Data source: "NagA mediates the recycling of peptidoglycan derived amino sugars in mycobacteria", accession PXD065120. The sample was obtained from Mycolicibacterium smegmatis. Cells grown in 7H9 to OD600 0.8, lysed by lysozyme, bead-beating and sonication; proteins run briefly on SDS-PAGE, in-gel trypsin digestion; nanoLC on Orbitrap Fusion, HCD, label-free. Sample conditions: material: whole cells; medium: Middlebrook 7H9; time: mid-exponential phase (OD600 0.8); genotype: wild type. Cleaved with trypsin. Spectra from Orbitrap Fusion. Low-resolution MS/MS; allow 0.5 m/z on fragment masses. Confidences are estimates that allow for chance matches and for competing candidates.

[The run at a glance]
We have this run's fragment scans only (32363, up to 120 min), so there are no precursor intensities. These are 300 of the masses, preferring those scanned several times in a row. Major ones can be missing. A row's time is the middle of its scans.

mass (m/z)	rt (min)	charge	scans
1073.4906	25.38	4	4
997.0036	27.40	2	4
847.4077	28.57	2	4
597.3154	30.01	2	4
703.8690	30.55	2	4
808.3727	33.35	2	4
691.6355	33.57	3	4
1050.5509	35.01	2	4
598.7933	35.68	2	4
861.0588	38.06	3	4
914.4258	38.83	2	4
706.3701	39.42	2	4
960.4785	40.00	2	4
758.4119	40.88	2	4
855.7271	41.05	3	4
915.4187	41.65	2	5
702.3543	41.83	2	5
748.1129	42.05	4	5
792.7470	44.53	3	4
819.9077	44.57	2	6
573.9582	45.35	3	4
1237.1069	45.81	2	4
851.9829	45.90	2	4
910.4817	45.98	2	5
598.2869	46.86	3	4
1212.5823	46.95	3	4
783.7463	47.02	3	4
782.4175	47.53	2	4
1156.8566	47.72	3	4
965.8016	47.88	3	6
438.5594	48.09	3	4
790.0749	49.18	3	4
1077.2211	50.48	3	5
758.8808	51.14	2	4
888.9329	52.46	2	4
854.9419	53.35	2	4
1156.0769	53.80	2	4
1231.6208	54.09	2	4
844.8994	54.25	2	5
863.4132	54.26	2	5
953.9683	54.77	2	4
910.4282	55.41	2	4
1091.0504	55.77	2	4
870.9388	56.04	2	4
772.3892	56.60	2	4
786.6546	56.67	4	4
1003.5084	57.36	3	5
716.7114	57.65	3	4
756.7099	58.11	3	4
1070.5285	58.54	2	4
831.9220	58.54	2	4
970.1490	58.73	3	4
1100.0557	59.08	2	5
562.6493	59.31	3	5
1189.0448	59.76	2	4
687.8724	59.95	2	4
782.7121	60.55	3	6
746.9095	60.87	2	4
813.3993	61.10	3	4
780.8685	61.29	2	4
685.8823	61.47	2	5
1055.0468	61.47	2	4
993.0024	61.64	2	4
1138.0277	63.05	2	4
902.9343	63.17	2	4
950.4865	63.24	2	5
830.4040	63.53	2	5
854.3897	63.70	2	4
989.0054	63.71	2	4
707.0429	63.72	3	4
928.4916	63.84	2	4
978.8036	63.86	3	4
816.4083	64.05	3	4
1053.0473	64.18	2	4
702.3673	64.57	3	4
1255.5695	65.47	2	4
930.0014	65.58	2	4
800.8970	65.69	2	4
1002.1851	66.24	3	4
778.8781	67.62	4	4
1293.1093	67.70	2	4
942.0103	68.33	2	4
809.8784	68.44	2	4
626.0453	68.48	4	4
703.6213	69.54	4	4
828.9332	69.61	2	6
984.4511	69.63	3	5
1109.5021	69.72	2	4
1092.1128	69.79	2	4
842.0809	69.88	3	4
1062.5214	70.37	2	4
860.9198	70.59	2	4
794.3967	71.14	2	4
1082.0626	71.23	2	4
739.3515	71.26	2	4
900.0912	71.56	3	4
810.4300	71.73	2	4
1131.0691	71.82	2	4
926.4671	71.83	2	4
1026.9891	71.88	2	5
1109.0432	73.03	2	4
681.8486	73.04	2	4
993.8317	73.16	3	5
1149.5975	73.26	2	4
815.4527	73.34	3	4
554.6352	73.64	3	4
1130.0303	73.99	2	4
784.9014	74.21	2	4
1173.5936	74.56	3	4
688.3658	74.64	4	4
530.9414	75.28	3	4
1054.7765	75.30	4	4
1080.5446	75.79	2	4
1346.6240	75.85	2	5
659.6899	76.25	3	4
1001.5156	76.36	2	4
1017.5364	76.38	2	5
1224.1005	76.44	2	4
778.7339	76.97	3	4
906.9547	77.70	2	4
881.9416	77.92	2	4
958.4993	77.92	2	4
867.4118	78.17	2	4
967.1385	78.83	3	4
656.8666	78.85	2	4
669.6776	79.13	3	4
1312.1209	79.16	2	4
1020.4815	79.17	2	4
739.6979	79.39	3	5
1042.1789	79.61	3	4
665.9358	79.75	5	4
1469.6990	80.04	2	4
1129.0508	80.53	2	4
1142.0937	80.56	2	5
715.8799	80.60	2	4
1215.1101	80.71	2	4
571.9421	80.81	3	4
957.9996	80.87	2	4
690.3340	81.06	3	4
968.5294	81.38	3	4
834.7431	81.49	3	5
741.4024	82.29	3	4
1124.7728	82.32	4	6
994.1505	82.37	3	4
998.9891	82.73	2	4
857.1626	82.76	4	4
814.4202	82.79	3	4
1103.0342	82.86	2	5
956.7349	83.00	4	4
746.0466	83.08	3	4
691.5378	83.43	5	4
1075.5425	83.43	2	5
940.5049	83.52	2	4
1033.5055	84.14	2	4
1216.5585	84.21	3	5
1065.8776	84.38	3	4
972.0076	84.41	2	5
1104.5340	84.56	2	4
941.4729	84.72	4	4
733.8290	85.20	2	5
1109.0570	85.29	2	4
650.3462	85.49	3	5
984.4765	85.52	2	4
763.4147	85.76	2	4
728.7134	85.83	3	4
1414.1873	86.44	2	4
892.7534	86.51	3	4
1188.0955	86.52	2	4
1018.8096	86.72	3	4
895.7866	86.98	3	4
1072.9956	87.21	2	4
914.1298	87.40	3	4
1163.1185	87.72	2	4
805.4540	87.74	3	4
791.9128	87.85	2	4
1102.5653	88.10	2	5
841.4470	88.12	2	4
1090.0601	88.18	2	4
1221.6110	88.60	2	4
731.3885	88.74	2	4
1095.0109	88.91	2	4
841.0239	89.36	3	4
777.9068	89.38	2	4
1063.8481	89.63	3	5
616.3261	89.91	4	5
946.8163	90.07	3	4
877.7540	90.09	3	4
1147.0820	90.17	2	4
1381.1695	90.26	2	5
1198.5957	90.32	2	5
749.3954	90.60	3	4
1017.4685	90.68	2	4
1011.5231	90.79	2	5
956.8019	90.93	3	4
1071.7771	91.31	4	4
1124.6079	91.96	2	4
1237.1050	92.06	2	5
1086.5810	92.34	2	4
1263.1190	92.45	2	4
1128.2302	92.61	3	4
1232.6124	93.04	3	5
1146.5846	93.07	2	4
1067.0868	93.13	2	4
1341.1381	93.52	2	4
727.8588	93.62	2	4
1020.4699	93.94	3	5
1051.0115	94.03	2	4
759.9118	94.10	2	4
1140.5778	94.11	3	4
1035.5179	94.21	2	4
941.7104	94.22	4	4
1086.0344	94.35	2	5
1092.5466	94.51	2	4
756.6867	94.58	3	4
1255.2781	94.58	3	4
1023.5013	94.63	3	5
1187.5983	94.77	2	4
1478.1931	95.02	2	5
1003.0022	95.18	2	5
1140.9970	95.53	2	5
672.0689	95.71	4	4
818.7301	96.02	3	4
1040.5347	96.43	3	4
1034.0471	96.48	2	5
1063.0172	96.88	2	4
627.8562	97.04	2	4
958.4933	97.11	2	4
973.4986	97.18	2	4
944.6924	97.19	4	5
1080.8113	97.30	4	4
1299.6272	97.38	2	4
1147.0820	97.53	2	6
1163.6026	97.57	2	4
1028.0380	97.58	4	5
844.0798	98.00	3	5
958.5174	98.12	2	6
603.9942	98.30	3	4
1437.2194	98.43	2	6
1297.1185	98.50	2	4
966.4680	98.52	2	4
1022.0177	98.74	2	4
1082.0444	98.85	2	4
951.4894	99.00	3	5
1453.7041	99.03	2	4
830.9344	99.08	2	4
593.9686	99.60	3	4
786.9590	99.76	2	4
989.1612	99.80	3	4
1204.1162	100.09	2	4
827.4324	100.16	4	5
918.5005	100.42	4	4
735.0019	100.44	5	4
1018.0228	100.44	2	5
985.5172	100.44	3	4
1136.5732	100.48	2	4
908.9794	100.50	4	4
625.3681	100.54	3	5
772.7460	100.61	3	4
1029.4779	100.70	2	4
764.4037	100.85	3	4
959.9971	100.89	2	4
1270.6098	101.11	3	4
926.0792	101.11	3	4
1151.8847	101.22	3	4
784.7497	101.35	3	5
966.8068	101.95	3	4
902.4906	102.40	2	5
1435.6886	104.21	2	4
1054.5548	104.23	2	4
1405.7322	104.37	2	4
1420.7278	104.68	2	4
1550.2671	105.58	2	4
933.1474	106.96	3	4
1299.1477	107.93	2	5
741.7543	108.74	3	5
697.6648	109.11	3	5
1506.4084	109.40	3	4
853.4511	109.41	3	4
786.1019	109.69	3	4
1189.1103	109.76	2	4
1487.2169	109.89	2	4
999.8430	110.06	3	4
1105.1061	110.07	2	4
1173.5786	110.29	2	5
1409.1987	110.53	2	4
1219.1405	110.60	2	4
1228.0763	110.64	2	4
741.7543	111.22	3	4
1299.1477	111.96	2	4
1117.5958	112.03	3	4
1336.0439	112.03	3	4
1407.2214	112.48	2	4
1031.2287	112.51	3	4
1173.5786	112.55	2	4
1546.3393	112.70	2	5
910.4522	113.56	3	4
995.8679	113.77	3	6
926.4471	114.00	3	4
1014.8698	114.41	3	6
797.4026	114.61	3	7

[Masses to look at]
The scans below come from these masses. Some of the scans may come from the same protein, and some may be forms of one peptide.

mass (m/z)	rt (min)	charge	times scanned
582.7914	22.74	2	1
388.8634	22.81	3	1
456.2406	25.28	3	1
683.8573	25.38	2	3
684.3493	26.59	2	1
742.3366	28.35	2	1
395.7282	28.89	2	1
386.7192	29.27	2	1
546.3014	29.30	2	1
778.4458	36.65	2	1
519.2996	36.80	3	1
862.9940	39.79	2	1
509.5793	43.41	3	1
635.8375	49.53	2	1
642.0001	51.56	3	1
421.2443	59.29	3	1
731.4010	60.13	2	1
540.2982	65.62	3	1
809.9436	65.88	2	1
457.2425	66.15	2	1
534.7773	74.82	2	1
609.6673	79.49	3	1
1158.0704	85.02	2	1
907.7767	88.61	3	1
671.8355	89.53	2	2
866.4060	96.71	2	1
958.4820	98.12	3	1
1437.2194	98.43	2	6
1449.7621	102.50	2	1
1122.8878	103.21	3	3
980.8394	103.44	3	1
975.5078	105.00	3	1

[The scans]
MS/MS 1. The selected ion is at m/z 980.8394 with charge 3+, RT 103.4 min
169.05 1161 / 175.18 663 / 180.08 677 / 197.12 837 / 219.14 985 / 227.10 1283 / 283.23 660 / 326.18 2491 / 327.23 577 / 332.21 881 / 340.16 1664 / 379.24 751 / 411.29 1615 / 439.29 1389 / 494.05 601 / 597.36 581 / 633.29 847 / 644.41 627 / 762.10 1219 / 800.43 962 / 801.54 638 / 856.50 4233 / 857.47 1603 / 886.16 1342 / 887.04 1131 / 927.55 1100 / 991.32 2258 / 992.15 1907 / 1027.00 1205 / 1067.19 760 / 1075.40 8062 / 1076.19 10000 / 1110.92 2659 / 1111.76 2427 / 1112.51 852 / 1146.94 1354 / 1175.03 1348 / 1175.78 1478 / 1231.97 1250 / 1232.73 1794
Sequence: FALM[+15.9949]NGAAPAPLPAASELTDADRWILGR
Estimated confidence: firm
Fragment ions: 1075.40 = y20++ | 1110.92 = y21++ | 991.32 = y18++ | 1175.03 = y23++ | 886.16 = y16++ | 1231.97 = y24++ | 1027.00 = y19++ | 219.14 = b2 | 800.43 = y6 | 332.21 = b3 | 633.29 = b6-NH3 | 175.18 = y1 | 801.54 = y6 isotope | 644.41 = y5 | 494.05 = y8++

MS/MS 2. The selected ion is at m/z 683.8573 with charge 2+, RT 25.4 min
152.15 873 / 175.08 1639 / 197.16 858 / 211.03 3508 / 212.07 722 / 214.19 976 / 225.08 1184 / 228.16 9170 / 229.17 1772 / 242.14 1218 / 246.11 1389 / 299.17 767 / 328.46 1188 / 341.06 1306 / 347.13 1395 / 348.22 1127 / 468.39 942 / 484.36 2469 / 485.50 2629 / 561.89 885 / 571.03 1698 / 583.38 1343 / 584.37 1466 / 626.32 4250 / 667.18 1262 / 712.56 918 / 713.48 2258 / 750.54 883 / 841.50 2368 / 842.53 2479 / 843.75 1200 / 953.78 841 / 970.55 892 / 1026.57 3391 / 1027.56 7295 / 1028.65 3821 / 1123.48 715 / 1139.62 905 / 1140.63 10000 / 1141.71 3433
Sequence: VQLGQEEVHTAR
Estimated confidence: firm
Fragment ions: 228.16 = b2 | 211.03 = b2-NH3 | 1026.57 = y9 | 485.50 = y8++ | 484.36 = y4 | 841.50 = y7 | 175.08 = y1 | 347.13 = y3 | 246.11 = y2 | 583.38 = y5 | 341.06 = b3 | 712.56 = y6 | 1139.62 = y10

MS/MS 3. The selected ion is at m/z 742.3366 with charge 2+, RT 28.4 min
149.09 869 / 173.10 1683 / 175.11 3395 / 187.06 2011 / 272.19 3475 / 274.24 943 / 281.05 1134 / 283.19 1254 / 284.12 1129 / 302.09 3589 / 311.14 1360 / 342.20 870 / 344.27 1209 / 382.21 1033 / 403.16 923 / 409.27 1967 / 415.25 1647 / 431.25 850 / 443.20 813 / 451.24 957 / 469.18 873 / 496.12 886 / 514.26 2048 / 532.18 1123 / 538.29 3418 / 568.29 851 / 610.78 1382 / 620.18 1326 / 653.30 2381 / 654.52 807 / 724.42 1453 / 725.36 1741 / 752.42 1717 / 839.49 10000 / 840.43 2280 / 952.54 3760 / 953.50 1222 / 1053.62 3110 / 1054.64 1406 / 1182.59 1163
Sequence: DGEETISVDEHPR
Estimated confidence: firm
Fragment ions: 839.49 = y7 | 952.54 = y8 | 302.09 = b3 | 272.19 = y2 | 538.29 = y4 | 175.11 = y1 | 1053.62 = y9 | 653.30 = y5 | 840.43 = y7 isotope | 514.26 = b5-H2O | 409.27 = y3 | 752.42 = y6 | 173.10 = b2 | 1054.64 = y9 isotope | 953.50 = y8 isotope | 1182.59 = y10 | 532.18 = b5 | 274.24 = a3 | 403.16 = a4 | 431.25 = b4

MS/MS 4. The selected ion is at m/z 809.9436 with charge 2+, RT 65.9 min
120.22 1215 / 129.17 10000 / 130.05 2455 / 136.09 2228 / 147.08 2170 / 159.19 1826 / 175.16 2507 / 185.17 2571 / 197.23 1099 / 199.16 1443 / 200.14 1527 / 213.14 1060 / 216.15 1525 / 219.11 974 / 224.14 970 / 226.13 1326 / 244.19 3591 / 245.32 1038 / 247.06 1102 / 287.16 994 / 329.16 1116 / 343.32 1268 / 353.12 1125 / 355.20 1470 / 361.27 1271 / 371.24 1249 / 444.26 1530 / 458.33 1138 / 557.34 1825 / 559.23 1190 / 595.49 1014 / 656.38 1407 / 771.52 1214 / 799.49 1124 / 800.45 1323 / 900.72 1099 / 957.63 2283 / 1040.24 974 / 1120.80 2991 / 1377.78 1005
Sequence: KLEQYGEDVVALVR
Estimated confidence: firm
Fragment ions: 1120.80 = y10 | 175.16 = y1 | 957.63 = y9 | 136.09 = imm(Y) | 557.34 = y5 | 656.38 = y6 | 343.32 = a3 | 371.24 = b3 | 771.52 = y7 | 458.33 = y4 | 353.12 = b3-H2O | 900.72 = y8 | 1377.78 = y12 | 224.14 = b2-H2O

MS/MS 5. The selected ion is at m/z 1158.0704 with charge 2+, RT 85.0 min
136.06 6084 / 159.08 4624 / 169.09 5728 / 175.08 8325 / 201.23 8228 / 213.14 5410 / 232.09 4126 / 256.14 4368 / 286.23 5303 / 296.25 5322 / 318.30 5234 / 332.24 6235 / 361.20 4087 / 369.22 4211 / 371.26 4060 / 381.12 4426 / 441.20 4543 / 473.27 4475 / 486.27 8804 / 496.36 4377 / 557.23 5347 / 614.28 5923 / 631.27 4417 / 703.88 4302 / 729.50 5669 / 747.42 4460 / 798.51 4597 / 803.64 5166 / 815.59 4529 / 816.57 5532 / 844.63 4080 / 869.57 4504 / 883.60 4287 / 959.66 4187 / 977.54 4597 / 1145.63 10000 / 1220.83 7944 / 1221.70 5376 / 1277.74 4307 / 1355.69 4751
Sequence: FALM[+15.9949]NGAAPAPLPAASELTDADR
Estimated confidence: good
Fragment ions: 1145.63 = y11 | 175.08 = y1 | 201.23 = b2-H2O | 332.24 = b3 | 1355.69 = y13 | 977.54 = y9 | 361.20 = y3

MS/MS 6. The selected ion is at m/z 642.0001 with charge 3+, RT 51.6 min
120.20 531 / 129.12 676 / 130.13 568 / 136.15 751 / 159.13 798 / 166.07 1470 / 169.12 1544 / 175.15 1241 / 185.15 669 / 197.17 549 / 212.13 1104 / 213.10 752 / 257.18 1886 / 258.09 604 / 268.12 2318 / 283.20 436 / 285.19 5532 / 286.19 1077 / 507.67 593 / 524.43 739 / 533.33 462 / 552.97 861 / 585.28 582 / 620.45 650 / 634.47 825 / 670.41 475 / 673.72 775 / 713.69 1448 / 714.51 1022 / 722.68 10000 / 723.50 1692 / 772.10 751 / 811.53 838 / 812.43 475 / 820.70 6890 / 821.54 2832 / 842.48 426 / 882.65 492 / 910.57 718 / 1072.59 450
Sequence: FHPVPGGMLETAENLRR
Estimated confidence: good
Fragment ions: 722.68 = y13++ | 820.70 = y15++ | 285.19 = b2 | 268.12 = b2-NH3 | 257.18 = a2 | 166.07 = y2++ | 713.69 = y13-H2O++ or y13-NH3++ | 175.15 = y1 | 811.53 = y15-H2O++ | 673.72 = y12++ | 772.10 = y14++ | 524.43 = b10-H2O++ | 670.41 = y5-NH3 | 533.33 = b10++ | 842.48 = y7-NH3

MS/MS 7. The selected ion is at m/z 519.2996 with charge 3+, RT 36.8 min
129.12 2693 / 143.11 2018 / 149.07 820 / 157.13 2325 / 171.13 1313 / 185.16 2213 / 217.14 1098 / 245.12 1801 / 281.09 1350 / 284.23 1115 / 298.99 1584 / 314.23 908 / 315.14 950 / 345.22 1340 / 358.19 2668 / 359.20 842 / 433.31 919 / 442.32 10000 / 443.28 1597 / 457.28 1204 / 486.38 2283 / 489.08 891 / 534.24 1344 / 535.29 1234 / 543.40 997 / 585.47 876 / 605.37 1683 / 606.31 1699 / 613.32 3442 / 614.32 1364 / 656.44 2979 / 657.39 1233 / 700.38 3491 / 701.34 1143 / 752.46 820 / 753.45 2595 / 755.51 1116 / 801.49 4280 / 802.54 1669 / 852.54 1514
Sequence: AVKPFLVTSGNPPTK
Estimated confidence: firm
Fragment ions: 442.32 = y4 | 801.49 = y8 | 700.38 = y7 | 613.32 = y6 | 656.44 = b6 | 129.12 = y1-H2O | 143.11 = a2 | 606.31 = b12++ | 802.54 = y8 isotope | 443.28 = y4 isotope | 614.32 = y6 isotope | 345.22 = y3 | 171.13 = b2 | 657.39 = b6 isotope | 701.34 = y7 isotope | 755.51 = b7 | 543.40 = b5

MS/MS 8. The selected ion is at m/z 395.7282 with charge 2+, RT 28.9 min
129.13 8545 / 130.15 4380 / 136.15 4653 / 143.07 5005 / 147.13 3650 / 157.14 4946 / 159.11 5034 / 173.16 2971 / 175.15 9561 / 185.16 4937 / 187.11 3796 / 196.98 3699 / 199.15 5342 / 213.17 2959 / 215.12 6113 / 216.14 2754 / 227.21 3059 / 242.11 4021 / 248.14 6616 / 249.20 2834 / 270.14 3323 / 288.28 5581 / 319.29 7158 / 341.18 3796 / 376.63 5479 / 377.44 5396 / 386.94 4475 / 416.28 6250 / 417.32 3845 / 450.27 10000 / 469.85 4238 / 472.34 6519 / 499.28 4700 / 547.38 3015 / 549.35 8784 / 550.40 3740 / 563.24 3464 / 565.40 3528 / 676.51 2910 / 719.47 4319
Sequence: AGLVMATK
Estimated confidence: firm
Fragment ions: 450.27 = y4 | 549.35 = y5 | 129.13 = b2 | 319.29 = y3 | 248.14 = y2 | 472.34 = b5 | 386.94 = parent-H2O++ | 719.47 = y7 | 242.11 = b3 | 341.18 = b4 | 550.40 = y5 isotope | 147.13 = y1

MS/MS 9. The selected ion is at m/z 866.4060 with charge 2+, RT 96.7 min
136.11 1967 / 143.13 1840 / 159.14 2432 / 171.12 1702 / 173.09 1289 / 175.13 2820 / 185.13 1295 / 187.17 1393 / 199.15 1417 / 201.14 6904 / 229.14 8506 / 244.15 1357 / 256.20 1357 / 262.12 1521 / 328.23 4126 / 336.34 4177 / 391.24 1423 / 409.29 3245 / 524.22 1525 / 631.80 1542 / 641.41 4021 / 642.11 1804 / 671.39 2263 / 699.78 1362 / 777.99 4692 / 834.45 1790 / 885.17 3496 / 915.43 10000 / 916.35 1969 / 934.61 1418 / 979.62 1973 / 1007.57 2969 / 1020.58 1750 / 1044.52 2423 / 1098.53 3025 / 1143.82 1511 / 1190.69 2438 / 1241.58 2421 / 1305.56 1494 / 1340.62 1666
Sequence: DLVVNM[+15.9949]EPFFDAYR
Estimated confidence: firm
Fragment ions: 915.43 = y7 | 229.14 = b2 | 201.14 = a2 | 328.23 = b3 | 409.29 = y3 | 175.13 = y1 | 1044.52 = y8 | 671.39 = y5 or b6-NH3 | 916.35 = y7 isotope | 136.11 = imm(Y) | 524.22 = y4 or b5-NH3 | 1305.56 = y10 | 391.24 = y3-H2O

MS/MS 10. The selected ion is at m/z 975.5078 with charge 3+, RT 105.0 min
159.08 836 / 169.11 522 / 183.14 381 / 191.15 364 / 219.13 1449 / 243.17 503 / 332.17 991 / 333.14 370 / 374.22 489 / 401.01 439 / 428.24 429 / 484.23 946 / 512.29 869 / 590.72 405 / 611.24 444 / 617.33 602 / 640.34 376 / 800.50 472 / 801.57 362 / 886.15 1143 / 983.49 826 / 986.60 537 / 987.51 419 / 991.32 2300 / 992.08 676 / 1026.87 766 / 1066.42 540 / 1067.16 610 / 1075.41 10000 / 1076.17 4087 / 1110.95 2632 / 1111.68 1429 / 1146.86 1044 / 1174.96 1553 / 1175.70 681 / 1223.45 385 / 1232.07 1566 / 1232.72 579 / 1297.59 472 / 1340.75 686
Compared with scan 1, this peptide measures about 15.99 Da lighter. Shared peaks include that scan's y6, y16++, y18++, y19++, y20++, y21++, y23++ and y24++.
Sequence: FALMNGAAPAPLPAASELTDADRWILGR
Estimated confidence: good
Fragment ions: 1075.41 = y20++ | 1110.95 = y21++ | 991.32 = y18++ | 1232.07 = y24++ | 1174.96 = y23++ | 219.13 = b2 | 886.15 = y16++ | 332.17 = b3 | 159.08 = imm(W) | 1026.87 = y19++ | 617.33 = b6-NH3 | 986.60 = y8 | 800.50 = y6 | 401.01 = y6++ | 987.51 = y8 isotope | 191.15 = a2

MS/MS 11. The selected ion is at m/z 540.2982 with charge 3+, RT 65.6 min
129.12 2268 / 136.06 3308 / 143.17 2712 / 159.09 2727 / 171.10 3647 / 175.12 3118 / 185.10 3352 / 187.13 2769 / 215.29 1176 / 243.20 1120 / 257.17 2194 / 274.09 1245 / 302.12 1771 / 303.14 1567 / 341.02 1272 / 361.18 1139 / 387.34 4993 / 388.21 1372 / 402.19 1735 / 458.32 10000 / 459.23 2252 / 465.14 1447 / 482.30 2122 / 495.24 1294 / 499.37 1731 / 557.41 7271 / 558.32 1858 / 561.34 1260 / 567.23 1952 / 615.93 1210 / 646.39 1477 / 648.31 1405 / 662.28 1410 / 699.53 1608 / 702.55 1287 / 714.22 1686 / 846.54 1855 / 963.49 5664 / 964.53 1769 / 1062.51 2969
Same neutral mass as scan 4, in a different charge state and at about the same time. Shared peaks include scan 4's y1, y4 and y5.
Sequence: KLEQYGEDVVALVR
Estimated confidence: firm
Fragment ions: 458.32 = y4 | 557.41 = y5 | 963.49 = b8 | 387.34 = y3 | 136.06 = imm(Y) | 175.12 = y1 | 1062.51 = b9 | 459.23 = y4 isotope | 257.17 = y2-NH3 | 482.30 = b8++ or b4-NH3 | 558.32 = y5 isotope | 964.53 = b8 isotope | 499.37 = b4 | 662.28 = b5 | 388.21 = y3 isotope | 274.09 = y2 | 615.93 = y11-H2O++

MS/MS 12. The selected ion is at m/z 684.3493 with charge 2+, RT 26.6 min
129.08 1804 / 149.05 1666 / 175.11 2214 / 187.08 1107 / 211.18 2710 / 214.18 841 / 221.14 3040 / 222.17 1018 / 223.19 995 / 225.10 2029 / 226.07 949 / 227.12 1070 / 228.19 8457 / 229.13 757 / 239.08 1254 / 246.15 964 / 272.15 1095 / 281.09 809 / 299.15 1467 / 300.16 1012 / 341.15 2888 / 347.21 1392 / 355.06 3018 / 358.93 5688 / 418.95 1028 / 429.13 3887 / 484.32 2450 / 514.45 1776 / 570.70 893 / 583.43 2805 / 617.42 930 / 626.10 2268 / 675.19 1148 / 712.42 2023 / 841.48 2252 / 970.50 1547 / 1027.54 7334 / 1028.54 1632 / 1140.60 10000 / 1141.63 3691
Against scan 2, this peptide measures about 0.98 Da heavier. Recurring here: that scan's b3, y1, y2, y3, y4, y5, y6 and y7.
Sequence: VQLGQ[+0.9840]EEVHTAR
Estimated confidence: firm
Fragment ions: 1140.60 = y10 | 228.19 = b2 | 1027.54 = y9 | 1141.63 = y10 isotope | 341.15 = b3 | 583.43 = y5 | 211.18 = b2-NH3 | 484.32 = y4 | 841.48 = y7 | 175.11 = y1 | 712.42 = y6 | 514.45 = y9++ | 1028.54 = y9 isotope | 970.50 = y8 | 347.21 = y3 | 675.19 = parent-H2O++ | 246.15 = y2

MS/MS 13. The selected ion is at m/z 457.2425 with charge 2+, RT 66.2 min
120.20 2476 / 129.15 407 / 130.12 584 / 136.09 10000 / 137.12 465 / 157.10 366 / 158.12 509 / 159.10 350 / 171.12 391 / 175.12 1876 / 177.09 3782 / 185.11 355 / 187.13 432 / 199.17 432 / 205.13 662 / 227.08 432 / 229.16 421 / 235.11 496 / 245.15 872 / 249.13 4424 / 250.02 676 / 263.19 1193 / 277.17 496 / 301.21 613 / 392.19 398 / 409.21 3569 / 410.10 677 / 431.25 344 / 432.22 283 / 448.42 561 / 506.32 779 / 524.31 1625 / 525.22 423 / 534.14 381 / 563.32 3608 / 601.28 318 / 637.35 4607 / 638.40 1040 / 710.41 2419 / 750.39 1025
Sequence: YLLDFSR
Estimated confidence: firm
Fragment ions: 637.35 = y5 | 249.13 = a2 | 409.21 = y3 | 120.20 = imm(F) | 175.12 = y1 | 524.31 = y4 | 638.40 = y5 isotope | 750.39 = y6 | 245.15 = y2-NH3 | 506.32 = y4-H2O | 410.10 = y3 isotope | 448.42 = parent-H2O++ | 158.12 = y1-NH3 | 277.17 = b2 | 525.22 = y4 isotope | 392.19 = y3-NH3 | 157.10 = y1-H2O

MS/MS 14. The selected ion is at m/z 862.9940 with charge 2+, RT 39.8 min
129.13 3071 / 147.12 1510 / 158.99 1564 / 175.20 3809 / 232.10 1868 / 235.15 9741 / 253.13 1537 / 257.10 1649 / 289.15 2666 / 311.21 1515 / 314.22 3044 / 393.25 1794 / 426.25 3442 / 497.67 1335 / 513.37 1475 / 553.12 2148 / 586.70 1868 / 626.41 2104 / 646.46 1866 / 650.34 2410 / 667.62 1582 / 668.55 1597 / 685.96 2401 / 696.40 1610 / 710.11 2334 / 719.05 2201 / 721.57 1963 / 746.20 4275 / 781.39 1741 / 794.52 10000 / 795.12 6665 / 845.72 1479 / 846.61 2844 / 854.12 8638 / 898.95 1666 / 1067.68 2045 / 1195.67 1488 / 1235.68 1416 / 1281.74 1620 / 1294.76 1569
Sequence: HPPVVQGVTLASLHAAK
Estimated confidence: firm
Fragment ions: 794.52 = y16++ | 235.15 = b2 | 854.12 = parent-H2O++ | 746.20 = y15++ | 426.25 = y4 | 129.13 = y1-H2O | 314.22 = b3-H2O | 289.15 = y3 | 719.05 = b14++ | 626.41 = y6 | 1067.68 = y11 | 1281.74 = b13-H2O | 1294.76 = y13 | 147.12 = y1 | 1195.67 = y12

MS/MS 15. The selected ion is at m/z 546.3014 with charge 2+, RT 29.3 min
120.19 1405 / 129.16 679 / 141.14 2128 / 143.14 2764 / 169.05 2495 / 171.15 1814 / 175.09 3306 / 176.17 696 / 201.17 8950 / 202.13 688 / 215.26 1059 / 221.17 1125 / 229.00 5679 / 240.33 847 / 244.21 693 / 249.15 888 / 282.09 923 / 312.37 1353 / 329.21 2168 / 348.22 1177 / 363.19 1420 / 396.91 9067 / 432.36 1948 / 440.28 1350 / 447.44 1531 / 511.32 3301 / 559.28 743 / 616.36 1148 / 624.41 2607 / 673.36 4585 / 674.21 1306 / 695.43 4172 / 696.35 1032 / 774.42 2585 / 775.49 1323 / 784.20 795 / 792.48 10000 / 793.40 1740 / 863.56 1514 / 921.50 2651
Sequence: DIAPALAQHR
Estimated confidence: firm
Fragment ions: 792.48 = y7 | 396.91 = y7++ | 201.17 = a2 | 229.00 = b2 | 695.43 = y6 | 175.09 = y1 | 511.32 = y4 | 624.41 = y5 | 432.36 = y8++ | 793.40 = y7 isotope | 863.56 = y8 | 440.28 = y3 | 348.22 = y6++ | 696.35 = y6 isotope | 282.09 = b3-H2O

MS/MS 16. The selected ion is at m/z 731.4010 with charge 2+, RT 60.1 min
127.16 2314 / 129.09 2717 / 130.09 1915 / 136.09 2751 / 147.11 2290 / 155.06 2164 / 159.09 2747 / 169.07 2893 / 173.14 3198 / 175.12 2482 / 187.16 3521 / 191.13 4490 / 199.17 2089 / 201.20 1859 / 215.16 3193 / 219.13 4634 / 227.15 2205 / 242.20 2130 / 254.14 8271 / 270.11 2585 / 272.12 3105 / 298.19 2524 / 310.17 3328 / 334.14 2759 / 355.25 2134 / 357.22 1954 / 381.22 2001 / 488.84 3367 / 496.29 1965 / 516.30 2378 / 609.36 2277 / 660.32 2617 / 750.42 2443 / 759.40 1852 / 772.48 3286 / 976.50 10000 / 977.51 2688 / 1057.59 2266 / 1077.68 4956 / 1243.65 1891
Sequence: ASLITPEAYGAAVAK
Estimated confidence: firm
Fragment ions: 976.50 = y10 | 254.14 = b3-H2O | 1077.68 = y11 | 488.84 = y10++ | 272.12 = b3 | 136.09 = imm(Y) | 159.09 = b2 | 129.09 = y1-H2O | 977.51 = y10 isotope | 750.42 = y8 | 516.30 = y6 | 147.11 = y1 | 357.22 = a4 | 201.20 = y2-NH3

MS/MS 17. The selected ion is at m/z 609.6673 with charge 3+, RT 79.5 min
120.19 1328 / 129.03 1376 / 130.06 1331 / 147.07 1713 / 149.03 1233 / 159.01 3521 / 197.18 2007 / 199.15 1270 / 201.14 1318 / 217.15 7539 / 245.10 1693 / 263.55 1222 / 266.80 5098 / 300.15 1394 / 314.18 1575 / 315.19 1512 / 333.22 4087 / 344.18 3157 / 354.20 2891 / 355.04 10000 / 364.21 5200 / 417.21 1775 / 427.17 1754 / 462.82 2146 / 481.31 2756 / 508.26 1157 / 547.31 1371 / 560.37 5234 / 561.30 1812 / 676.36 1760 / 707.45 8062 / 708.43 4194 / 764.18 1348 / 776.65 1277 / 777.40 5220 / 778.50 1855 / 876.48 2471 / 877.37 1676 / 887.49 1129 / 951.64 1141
Sequence: LLHPVM[+15.9949]PFVTETLWK
Estimated confidence: firm
Fragment ions: 707.45 = b6 | 560.37 = b5 | 777.40 = y6 | 364.21 = b3 | 708.43 = b6 isotope | 333.22 = y2 | 159.01 = imm(W) | 354.20 = b6++ | 876.48 = y7 | 778.50 = y6 isotope | 561.30 = b5 isotope | 676.36 = y5 | 147.07 = y1 | 877.37 = y7 isotope | 129.03 = y1-H2O | 547.31 = y4 | 120.19 = imm(F) | 199.15 = a2 | 951.64 = b8

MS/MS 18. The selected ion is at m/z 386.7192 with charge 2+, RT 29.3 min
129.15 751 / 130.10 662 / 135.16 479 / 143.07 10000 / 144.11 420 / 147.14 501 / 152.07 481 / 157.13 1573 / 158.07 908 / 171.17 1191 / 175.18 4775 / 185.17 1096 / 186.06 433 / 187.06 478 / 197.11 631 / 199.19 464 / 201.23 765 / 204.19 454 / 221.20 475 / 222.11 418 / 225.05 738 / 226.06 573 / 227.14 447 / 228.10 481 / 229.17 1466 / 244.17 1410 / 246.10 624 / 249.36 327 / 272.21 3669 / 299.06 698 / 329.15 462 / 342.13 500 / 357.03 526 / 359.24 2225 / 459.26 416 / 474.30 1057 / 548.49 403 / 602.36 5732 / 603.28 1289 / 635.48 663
Sequence: GIGADIAR
Estimated confidence: firm
Fragment ions: 143.07 = a2 | 602.36 = y6 | 175.18 = y1 | 359.24 = y3 | 157.13 = y1-H2O | 229.17 = y2-NH3 | 603.28 = y6 isotope | 171.17 = b2 | 474.30 = y4 | 246.10 = y2

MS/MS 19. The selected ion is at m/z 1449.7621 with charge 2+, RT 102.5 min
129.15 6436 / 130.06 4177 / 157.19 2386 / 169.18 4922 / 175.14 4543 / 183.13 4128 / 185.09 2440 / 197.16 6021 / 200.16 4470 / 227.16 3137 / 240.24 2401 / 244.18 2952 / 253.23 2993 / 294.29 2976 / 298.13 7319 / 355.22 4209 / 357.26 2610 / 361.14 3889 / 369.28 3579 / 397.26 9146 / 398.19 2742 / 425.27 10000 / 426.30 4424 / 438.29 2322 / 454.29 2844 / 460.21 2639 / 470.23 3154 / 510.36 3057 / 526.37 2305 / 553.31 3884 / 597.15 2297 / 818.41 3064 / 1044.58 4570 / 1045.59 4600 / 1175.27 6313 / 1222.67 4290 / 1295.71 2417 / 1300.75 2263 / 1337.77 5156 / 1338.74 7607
Sequence: [+42.0106]-SAPVIDKPEAGDPELPPVPEGAVMVTLK
Estimated confidence: good
Fragment ions: 397.26 = b4 | 298.13 = b3 | 129.15 = y1-H2O | 1337.77 = y13 | 1044.58 = y10 | 1222.67 = b12 | 183.13 = b2-H2O | 361.14 = y3 | 818.41 = y8 | 510.36 = b5 | 398.19 = b4 isotope | 460.21 = y4

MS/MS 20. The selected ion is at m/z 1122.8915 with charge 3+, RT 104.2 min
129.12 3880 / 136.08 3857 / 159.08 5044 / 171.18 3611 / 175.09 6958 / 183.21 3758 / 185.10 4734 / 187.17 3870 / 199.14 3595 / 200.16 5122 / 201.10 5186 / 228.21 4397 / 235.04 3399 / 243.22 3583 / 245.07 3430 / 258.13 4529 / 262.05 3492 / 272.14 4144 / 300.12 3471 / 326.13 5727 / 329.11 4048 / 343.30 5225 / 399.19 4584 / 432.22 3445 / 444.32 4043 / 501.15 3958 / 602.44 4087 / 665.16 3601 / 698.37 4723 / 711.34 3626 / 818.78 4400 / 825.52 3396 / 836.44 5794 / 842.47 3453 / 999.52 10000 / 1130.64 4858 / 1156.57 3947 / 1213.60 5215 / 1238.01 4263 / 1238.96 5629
Sequence: VLDAWLGDRDDLTVVGDANQTIYSFTGATPR
Estimated confidence: good
Fragment ions: 999.52 = y9 or y19++ | 175.09 = y1 | 836.44 = y8 | 1213.60 = y11 | 159.08 = imm(W) | 185.10 = a2 | 698.37 = b6 | 399.19 = b4 | 272.14 = y2 | 602.44 = y6 | 444.32 = y4 | 501.15 = y5 | 187.17 = y3++ | 136.08 = imm(Y) | 300.12 = a3

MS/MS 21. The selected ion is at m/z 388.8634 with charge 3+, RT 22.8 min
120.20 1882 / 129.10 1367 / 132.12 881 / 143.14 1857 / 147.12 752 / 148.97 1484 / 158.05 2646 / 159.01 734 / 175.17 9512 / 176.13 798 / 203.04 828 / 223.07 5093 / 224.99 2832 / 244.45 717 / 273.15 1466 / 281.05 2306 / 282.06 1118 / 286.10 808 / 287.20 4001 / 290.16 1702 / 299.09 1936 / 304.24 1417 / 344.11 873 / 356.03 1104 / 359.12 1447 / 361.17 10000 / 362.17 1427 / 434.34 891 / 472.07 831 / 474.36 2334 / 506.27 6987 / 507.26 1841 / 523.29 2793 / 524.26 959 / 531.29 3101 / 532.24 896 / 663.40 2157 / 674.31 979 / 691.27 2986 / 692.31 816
Sequence: FRSDQGLADR
Estimated confidence: firm
Fragment ions: 361.17 = y3 | 175.17 = y1 | 506.27 = b4 | 287.20 = b2-NH3 | 531.29 = y5 | 691.27 = b6 | 474.36 = y4 | 507.26 = b4 isotope | 290.16 = y2 | 273.15 = y2-NH3 | 362.17 = y3 isotope | 304.24 = b2 | 532.24 = y5 isotope | 692.31 = b6 isotope

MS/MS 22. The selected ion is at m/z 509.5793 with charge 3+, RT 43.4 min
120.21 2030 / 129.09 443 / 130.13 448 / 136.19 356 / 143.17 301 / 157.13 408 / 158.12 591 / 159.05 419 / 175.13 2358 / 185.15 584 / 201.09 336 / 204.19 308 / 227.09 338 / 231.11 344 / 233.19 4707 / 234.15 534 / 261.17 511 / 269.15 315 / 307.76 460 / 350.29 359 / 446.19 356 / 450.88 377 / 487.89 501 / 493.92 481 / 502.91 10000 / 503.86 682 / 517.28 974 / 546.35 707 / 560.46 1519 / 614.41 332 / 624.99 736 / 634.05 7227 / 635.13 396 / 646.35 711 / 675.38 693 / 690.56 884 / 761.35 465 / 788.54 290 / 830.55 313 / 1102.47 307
Sequence: FIFDSRDEAAAER
Estimated confidence: firm
Fragment ions: 502.91 = y9++ | 634.05 = y11++ | 233.19 = a2 | 175.13 = y1 | 560.46 = y10++ | 517.28 = y5 | 690.56 = y12++ | 646.35 = y6 | 158.12 = y1-NH3 | 261.17 = b2 | 761.35 = y7 | 157.13 = y1-H2O | 446.19 = y4 | 1102.47 = y10-NH3

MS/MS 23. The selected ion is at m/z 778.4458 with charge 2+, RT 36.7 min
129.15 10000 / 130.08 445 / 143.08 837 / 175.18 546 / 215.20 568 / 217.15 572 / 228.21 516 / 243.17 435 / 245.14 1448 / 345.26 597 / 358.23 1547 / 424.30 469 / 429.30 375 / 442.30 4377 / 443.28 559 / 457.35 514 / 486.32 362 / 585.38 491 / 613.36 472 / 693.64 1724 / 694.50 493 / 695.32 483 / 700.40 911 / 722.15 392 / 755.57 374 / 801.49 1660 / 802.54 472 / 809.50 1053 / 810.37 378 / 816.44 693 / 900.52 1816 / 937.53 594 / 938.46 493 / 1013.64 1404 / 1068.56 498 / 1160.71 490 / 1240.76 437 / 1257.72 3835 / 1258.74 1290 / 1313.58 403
Same neutral mass as scan 7, at another charge and at about the same time. Recurring here: scan 7's b7, y3, y4, y6, y7 and y8.
Sequence: AVKPFLVTSGNPPTK
Estimated confidence: firm
Fragment ions: 129.15 = y1-H2O | 442.30 = y4 | 1257.72 = y12 | 900.52 = y9 | 693.64 = y13++ | 801.49 = y8 | 1013.64 = y10 | 1258.74 = y12 isotope | 700.40 = y7 | 143.08 = a2 | 345.26 = y3 | 443.28 = y4 isotope | 1160.71 = y11 | 613.36 = y6 | 802.54 = y8 isotope | 424.30 = y4-H2O | 1240.76 = y12-NH3 | 755.57 = b7

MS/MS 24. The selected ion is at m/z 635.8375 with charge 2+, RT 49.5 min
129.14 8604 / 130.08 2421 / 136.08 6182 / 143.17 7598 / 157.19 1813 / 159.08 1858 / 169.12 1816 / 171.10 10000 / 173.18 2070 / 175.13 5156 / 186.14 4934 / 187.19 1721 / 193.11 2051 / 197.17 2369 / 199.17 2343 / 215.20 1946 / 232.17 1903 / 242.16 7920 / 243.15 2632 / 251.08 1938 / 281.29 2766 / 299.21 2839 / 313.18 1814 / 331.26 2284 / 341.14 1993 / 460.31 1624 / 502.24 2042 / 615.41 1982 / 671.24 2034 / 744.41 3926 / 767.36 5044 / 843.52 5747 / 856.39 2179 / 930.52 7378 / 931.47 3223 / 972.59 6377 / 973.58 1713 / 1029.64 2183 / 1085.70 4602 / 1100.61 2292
Sequence: VAAVYSGYEALK
Estimated confidence: firm
Fragment ions: 171.10 = b2 | 129.14 = y1-H2O | 242.16 = b3 | 143.17 = a2 | 930.52 = y8 | 136.08 = imm(Y) | 767.36 = y7 | 931.47 = y8 isotope | 1100.61 = y10 | 331.26 = y3 | 1029.64 = y9 | 341.14 = b4 or y6++ | 313.18 = a4 or y3-H2O | 460.31 = y4

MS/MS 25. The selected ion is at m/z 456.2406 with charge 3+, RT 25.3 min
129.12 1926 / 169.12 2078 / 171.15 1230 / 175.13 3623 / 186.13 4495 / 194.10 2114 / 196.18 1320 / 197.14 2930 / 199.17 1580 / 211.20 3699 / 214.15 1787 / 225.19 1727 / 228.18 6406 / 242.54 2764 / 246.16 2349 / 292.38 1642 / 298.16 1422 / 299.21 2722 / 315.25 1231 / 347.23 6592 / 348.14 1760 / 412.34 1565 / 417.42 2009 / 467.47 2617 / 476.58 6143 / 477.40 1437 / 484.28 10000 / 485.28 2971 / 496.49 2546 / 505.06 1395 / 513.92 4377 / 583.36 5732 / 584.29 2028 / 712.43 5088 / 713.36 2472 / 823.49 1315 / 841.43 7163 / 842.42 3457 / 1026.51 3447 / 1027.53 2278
Same neutral mass as scan 2, in a different charge state and at about the same time. The peaks in common include that scan's y1, y2, y3, y4, y5, y6, y7 and y9.
Sequence: VQLGQEEVHTAR
Estimated confidence: firm
Fragment ions: 484.28 = y4 | 841.43 = y7 | 347.23 = y3 | 228.18 = b2 | 583.36 = y5 | 712.43 = y6 | 513.92 = y9++ | 175.13 = y1 | 842.42 = y7 isotope | 1026.51 = y9 | 713.36 = y6 isotope | 246.16 = y2 | 1027.53 = y9 isotope | 584.29 = y5 isotope | 292.38 = y5++ | 412.34 = y7-H2O++ | 171.15 = b3++

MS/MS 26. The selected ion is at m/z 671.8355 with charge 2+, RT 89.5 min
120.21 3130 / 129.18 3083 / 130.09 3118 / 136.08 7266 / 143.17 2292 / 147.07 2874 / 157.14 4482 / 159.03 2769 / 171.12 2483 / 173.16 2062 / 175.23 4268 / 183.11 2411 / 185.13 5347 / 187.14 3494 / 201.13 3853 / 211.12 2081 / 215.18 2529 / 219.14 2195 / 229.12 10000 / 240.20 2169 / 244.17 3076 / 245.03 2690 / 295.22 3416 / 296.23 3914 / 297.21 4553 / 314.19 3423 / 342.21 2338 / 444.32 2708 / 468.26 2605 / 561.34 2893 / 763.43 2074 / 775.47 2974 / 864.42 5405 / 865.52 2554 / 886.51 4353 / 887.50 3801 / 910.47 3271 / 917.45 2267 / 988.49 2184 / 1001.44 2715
Sequence: GNGIDPLDWVEK
Estimated confidence: good
Fragment ions: 229.12 = b3 | 886.51 = y7 | 201.13 = a3 | 314.19 = a4 | 129.18 = y1-H2O | 561.34 = y4 | 147.07 = y1 | 159.03 = imm(W) | 1001.44 = y8 | 342.21 = b4 | 211.12 = b3-H2O

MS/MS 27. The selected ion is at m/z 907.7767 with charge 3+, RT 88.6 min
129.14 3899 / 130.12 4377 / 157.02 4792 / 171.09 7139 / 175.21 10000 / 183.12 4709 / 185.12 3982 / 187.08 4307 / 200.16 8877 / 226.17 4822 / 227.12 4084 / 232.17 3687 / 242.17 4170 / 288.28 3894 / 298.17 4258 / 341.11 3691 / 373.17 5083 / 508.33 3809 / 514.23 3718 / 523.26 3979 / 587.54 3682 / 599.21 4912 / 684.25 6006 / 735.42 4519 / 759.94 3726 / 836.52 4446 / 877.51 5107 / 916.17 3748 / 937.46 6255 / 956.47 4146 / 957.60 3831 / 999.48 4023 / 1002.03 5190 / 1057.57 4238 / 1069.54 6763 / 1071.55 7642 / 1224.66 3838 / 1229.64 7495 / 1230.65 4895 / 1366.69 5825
Sequence: LGSDSSGDEPVVLVHGTPYSSYLWR
Estimated confidence: good
Fragment ions: 175.21 = y1 | 1071.55 = y8 | 1229.64 = y10 | 171.09 = b2 | 937.46 = y16++ | 1366.69 = y11 | 1002.03 = y17++ | 373.17 = b4 | 1230.65 = y10 isotope | 999.48 = b20++

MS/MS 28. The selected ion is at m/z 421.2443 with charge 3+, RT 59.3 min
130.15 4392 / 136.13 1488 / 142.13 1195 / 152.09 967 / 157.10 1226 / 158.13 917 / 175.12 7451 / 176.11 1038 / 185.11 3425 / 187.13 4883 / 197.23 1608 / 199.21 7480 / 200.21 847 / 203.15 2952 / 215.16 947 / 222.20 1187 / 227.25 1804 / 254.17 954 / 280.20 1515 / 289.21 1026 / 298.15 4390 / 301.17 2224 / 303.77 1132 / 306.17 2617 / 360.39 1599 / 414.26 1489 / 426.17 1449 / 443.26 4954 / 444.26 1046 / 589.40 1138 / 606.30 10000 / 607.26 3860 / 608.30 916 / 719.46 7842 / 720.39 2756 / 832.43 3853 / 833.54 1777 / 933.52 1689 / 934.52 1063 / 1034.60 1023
Sequence: ILTTLLYHMR at M+1
Estimated confidence: good
Fragment ions: 606.30 = y4 | 719.46 = y5 | 199.21 = a2 | 175.12 = y1 | 443.26 = y3 | 607.26 = y4 isotope | 832.43 = y6 | 720.39 = y5 isotope | 306.17 = y2 | 227.25 = b2 | 833.54 = y6 isotope | 933.52 = y7 | 360.39 = y5++ | 136.13 = imm(Y) | 426.17 = y3-NH3 | 157.10 = y1-H2O | 222.20 = y3++ | 303.77 = y4++ | 934.52 = y7 isotope | 444.26 = y3 isotope | 289.21 = y2-NH3 | 1034.60 = y8 | 215.16 = b4++

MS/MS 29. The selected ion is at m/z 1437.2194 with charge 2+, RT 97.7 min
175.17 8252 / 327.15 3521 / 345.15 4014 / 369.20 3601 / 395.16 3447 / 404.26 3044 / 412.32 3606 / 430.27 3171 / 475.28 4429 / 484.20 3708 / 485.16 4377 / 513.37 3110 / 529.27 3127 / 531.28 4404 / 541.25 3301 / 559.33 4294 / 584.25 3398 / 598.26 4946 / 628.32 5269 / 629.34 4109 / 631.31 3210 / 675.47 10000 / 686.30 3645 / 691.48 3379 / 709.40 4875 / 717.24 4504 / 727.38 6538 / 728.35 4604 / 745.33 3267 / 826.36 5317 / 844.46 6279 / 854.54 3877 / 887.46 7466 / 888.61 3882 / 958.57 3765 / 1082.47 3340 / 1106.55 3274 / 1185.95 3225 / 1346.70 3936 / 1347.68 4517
Sequence: TLTGGESVVVATWPEPSGFAPDTVATQR
Estimated confidence: good
Fragment ions: 675.47 = y6 | 175.17 = y1 | 887.46 = y8 | 727.38 = b8-H2O | 844.46 = b9 | 628.32 = b7-H2O | 475.28 = y4 | 531.28 = a6 | 559.33 = b6 | 1346.70 = y13 | 888.61 = y8 isotope | 958.57 = y9 | 412.32 = b5-H2O | 541.25 = b6-H2O | 745.33 = b8 | 430.27 = b5 | 404.26 = y3

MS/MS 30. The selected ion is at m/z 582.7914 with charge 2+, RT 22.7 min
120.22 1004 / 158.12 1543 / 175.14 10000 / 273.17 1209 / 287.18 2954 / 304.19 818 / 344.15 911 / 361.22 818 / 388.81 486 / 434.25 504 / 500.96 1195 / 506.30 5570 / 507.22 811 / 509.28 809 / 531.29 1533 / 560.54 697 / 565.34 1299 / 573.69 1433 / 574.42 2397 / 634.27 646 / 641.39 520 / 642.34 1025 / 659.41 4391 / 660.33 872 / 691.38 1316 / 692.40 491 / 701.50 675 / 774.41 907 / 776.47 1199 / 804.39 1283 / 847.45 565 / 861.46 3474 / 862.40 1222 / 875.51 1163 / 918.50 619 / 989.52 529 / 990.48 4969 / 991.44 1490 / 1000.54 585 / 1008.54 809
The same neutral mass as scan 21, at another charge and at about the same time. Recurring here: that scan's b2, b4, b6, y1, y3 and y5.
Sequence: FRSDQGLADR
Estimated confidence: firm
Fragment ions: 175.14 = y1 | 506.30 = b4 | 990.48 = b9 | 659.41 = y6 | 861.46 = y8 | 287.18 = b2-NH3 | 158.12 = y1-NH3 | 531.29 = y5 | 991.44 = b9 isotope | 573.69 = parent-H2O++ | 691.38 = b6 | 804.39 = b7 | 862.40 = y8 isotope | 273.17 = y2-NH3 | 776.47 = a7 | 875.51 = b8 | 642.34 = y6-NH3 | 344.15 = y3-NH3 | 774.41 = y7 | 660.33 = y6 isotope | 304.19 = b2 | 361.22 = y3 | 507.22 = b4 isotope | 509.28 = y9++ | 634.27 = b5 | 1000.54 = y9-NH3 | 847.45 = a8 | 641.39 = y6-H2O | 692.40 = b6 isotope

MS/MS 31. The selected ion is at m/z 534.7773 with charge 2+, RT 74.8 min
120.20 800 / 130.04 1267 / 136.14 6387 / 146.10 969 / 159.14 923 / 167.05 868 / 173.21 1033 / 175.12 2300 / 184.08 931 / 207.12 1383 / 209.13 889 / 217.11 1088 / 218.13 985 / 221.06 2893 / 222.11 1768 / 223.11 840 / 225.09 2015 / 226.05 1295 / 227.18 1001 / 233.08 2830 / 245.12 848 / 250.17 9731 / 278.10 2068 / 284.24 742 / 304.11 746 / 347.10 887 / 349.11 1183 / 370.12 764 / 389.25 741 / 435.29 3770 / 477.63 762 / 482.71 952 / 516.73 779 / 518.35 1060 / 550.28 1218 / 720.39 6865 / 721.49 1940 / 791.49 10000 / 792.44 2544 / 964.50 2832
Sequence: NYAGLDFLR
Estimated confidence: firm
Fragment ions: 791.49 = y7 | 250.17 = a2 | 720.39 = y6 | 136.14 = imm(Y) | 435.29 = y3 | 792.44 = y7 isotope | 175.12 = y1 | 278.10 = b2 | 721.49 = y6 isotope | 550.28 = y4 | 349.11 = b3 | 120.20 = imm(F) | 477.63 = y8++ | 389.25 = b4-NH3

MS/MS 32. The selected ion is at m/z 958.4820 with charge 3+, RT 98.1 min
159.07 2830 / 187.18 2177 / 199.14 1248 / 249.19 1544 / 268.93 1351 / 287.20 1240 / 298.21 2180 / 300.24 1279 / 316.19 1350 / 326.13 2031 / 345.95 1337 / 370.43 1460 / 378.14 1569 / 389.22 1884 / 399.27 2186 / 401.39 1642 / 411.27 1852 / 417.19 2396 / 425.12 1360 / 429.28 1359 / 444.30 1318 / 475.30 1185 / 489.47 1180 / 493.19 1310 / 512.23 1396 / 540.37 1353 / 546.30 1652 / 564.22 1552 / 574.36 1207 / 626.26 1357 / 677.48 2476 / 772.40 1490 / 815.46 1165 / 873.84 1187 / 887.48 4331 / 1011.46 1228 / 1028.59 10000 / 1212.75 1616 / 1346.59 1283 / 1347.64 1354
The same neutral mass as scan 29, at another charge and at about the same time. The peaks in common include scan 29's y4, y8 and y13.
Sequence: TLTGGESVVVATWPEPSGFAPDTVATQR
Estimated confidence: tentative
Fragment ions: 887.48 = y8 | 159.07 = imm(W) | 298.21 = b3-H2O | 187.18 = a2 or b4++ | 772.40 = y7-H2O | 1347.64 = y13 isotope | 316.19 = b3 | 444.30 = y8++ | 1346.59 = y13 | 574.36 = y5 | 475.30 = y4

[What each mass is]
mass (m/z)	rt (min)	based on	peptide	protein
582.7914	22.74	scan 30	FRSDQGLADR	valS
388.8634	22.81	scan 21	FRSDQGLADR	valS
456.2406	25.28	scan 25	VQLGQEEVHTAR	valS
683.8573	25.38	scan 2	VQLGQEEVHTAR	valS
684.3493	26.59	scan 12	VQLGQ[+0.9840]EEVHTAR	valS
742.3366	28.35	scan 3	DGEETISVDEHPR	Probable acetyl-CoA acetyltransferase (A0QUH3)
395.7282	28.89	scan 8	AGLVMATK	L-xylulose reductase (A0QXD6)
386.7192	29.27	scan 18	GIGADIAR	L-xylulose reductase (A0QXD6)
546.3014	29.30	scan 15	DIAPALAQHR	Hydrolase (A0QWE5)
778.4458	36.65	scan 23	AVKPFLVTSGNPPTK	sdhB
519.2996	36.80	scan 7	AVKPFLVTSGNPPTK	sdhB
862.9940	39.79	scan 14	HPPVVQGVTLASLHAAK	ATP-dependent DNA helicase UvrD2 (A0QTT0)
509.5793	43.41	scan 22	FIFDSRDEAAAER	sdhB
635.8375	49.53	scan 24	VAAVYSGYEALK	ATP-dependent DNA helicase UvrD2 (A0QTT0)
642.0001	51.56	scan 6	FHPVPGGMLETAENLRR	Probable acetyl-CoA acetyltransferase (A0QUH3)
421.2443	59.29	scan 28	ILTTLLYHMR at M+1	Acyl-CoA dehydrogenase (A0R2Q7)
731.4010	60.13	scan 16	ASLITPEAYGAAVAK	ATP-dependent DNA helicase UvrD2 (A0QTT0)
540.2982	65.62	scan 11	KLEQYGEDVVALVR	ATP-dependent DNA helicase UvrD2 (A0QTT0)
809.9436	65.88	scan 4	KLEQYGEDVVALVR	ATP-dependent DNA helicase UvrD2 (A0QTT0)
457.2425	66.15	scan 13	YLLDFSR	ATP-dependent DNA helicase UvrD2 (A0QTT0)
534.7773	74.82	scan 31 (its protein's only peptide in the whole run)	NYAGLDFLR	Sugar kinase (I7FY03) (rests on one peptide)
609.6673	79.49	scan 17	LLHPVM[+15.9949]PFVTETLWK	valS
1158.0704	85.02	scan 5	FALM[+15.9949]NGAAPAPLPAASELTDADR	valS
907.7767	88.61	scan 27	LGSDSSGDEPVVLVHGTPYSSYLWR	Hydrolase (A0QWE5)
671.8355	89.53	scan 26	GNGIDPLDWVEK	valS
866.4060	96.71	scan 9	DLVVNM[+15.9949]EPFFDAYR	sdhB
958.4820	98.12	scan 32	TLTGGESVVVATWPEPSGFAPDTVATQR (uncertain)	valS, if the peptide is right
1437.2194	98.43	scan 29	TLTGGESVVVATWPEPSGFAPDTVATQR	valS
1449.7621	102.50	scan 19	[+42.0106]-SAPVIDKPEAGDPELPPVPEGAVMVTLK	sdhB
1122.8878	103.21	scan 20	VLDAWLGDRDDLTVVGDANQTIYSFTGATPR	ATP-dependent DNA helicase UvrD2 (A0QTT0)
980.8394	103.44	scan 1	FALM[+15.9949]NGAAPAPLPAASELTDADRWILGR	valS
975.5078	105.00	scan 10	FALMNGAAPAPLPAASELTDADRWILGR	valS

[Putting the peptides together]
- Scans 1, 2, 5, 10, 12, 17, 21, 25, 26, 29 and 30: 7 peptides of Valine--tRNA ligase (valS, I7G5N8). These scans cover residues 546-557, 600-627, 669-680, 695-737 and 751-760 of its 872 residues. Scan 32 may belong here too.
- Scans 3 and 6: 2 peptides of Probable acetyl-CoA acetyltransferase (MSMEG_2207, A0QUH3). These scans cover residues 156-172 and 214-226 of its 407 residues.
- Scans 4, 11, 13, 14, 16, 20 and 24: 6 peptides of ATP-dependent DNA helicase UvrD2 (MSMEG_1952, A0QTT0). These scans cover residues 165-179, 191-202, 256-293, 499-515 and 695-708 of its 716 residues.
- Scans 7, 9, 19, 22 and 23: 4 peptides of succinate dehydrogenase (sdhB, I7G4J1). These scans cover residues 2-29, 128-156 and 205-217 of its 261 residues.
- Scans 8 and 18: 2 peptides of L-xylulose reductase (MSMEG_3262, A0QXD6). These scans cover residues 27-34 and 172-179 of its 262 residues.
- Scans 15 and 27: 2 peptides of Hydrolase (MSMEG_2913, A0QWE5). These scans cover residues 25-59 of its 287 residues.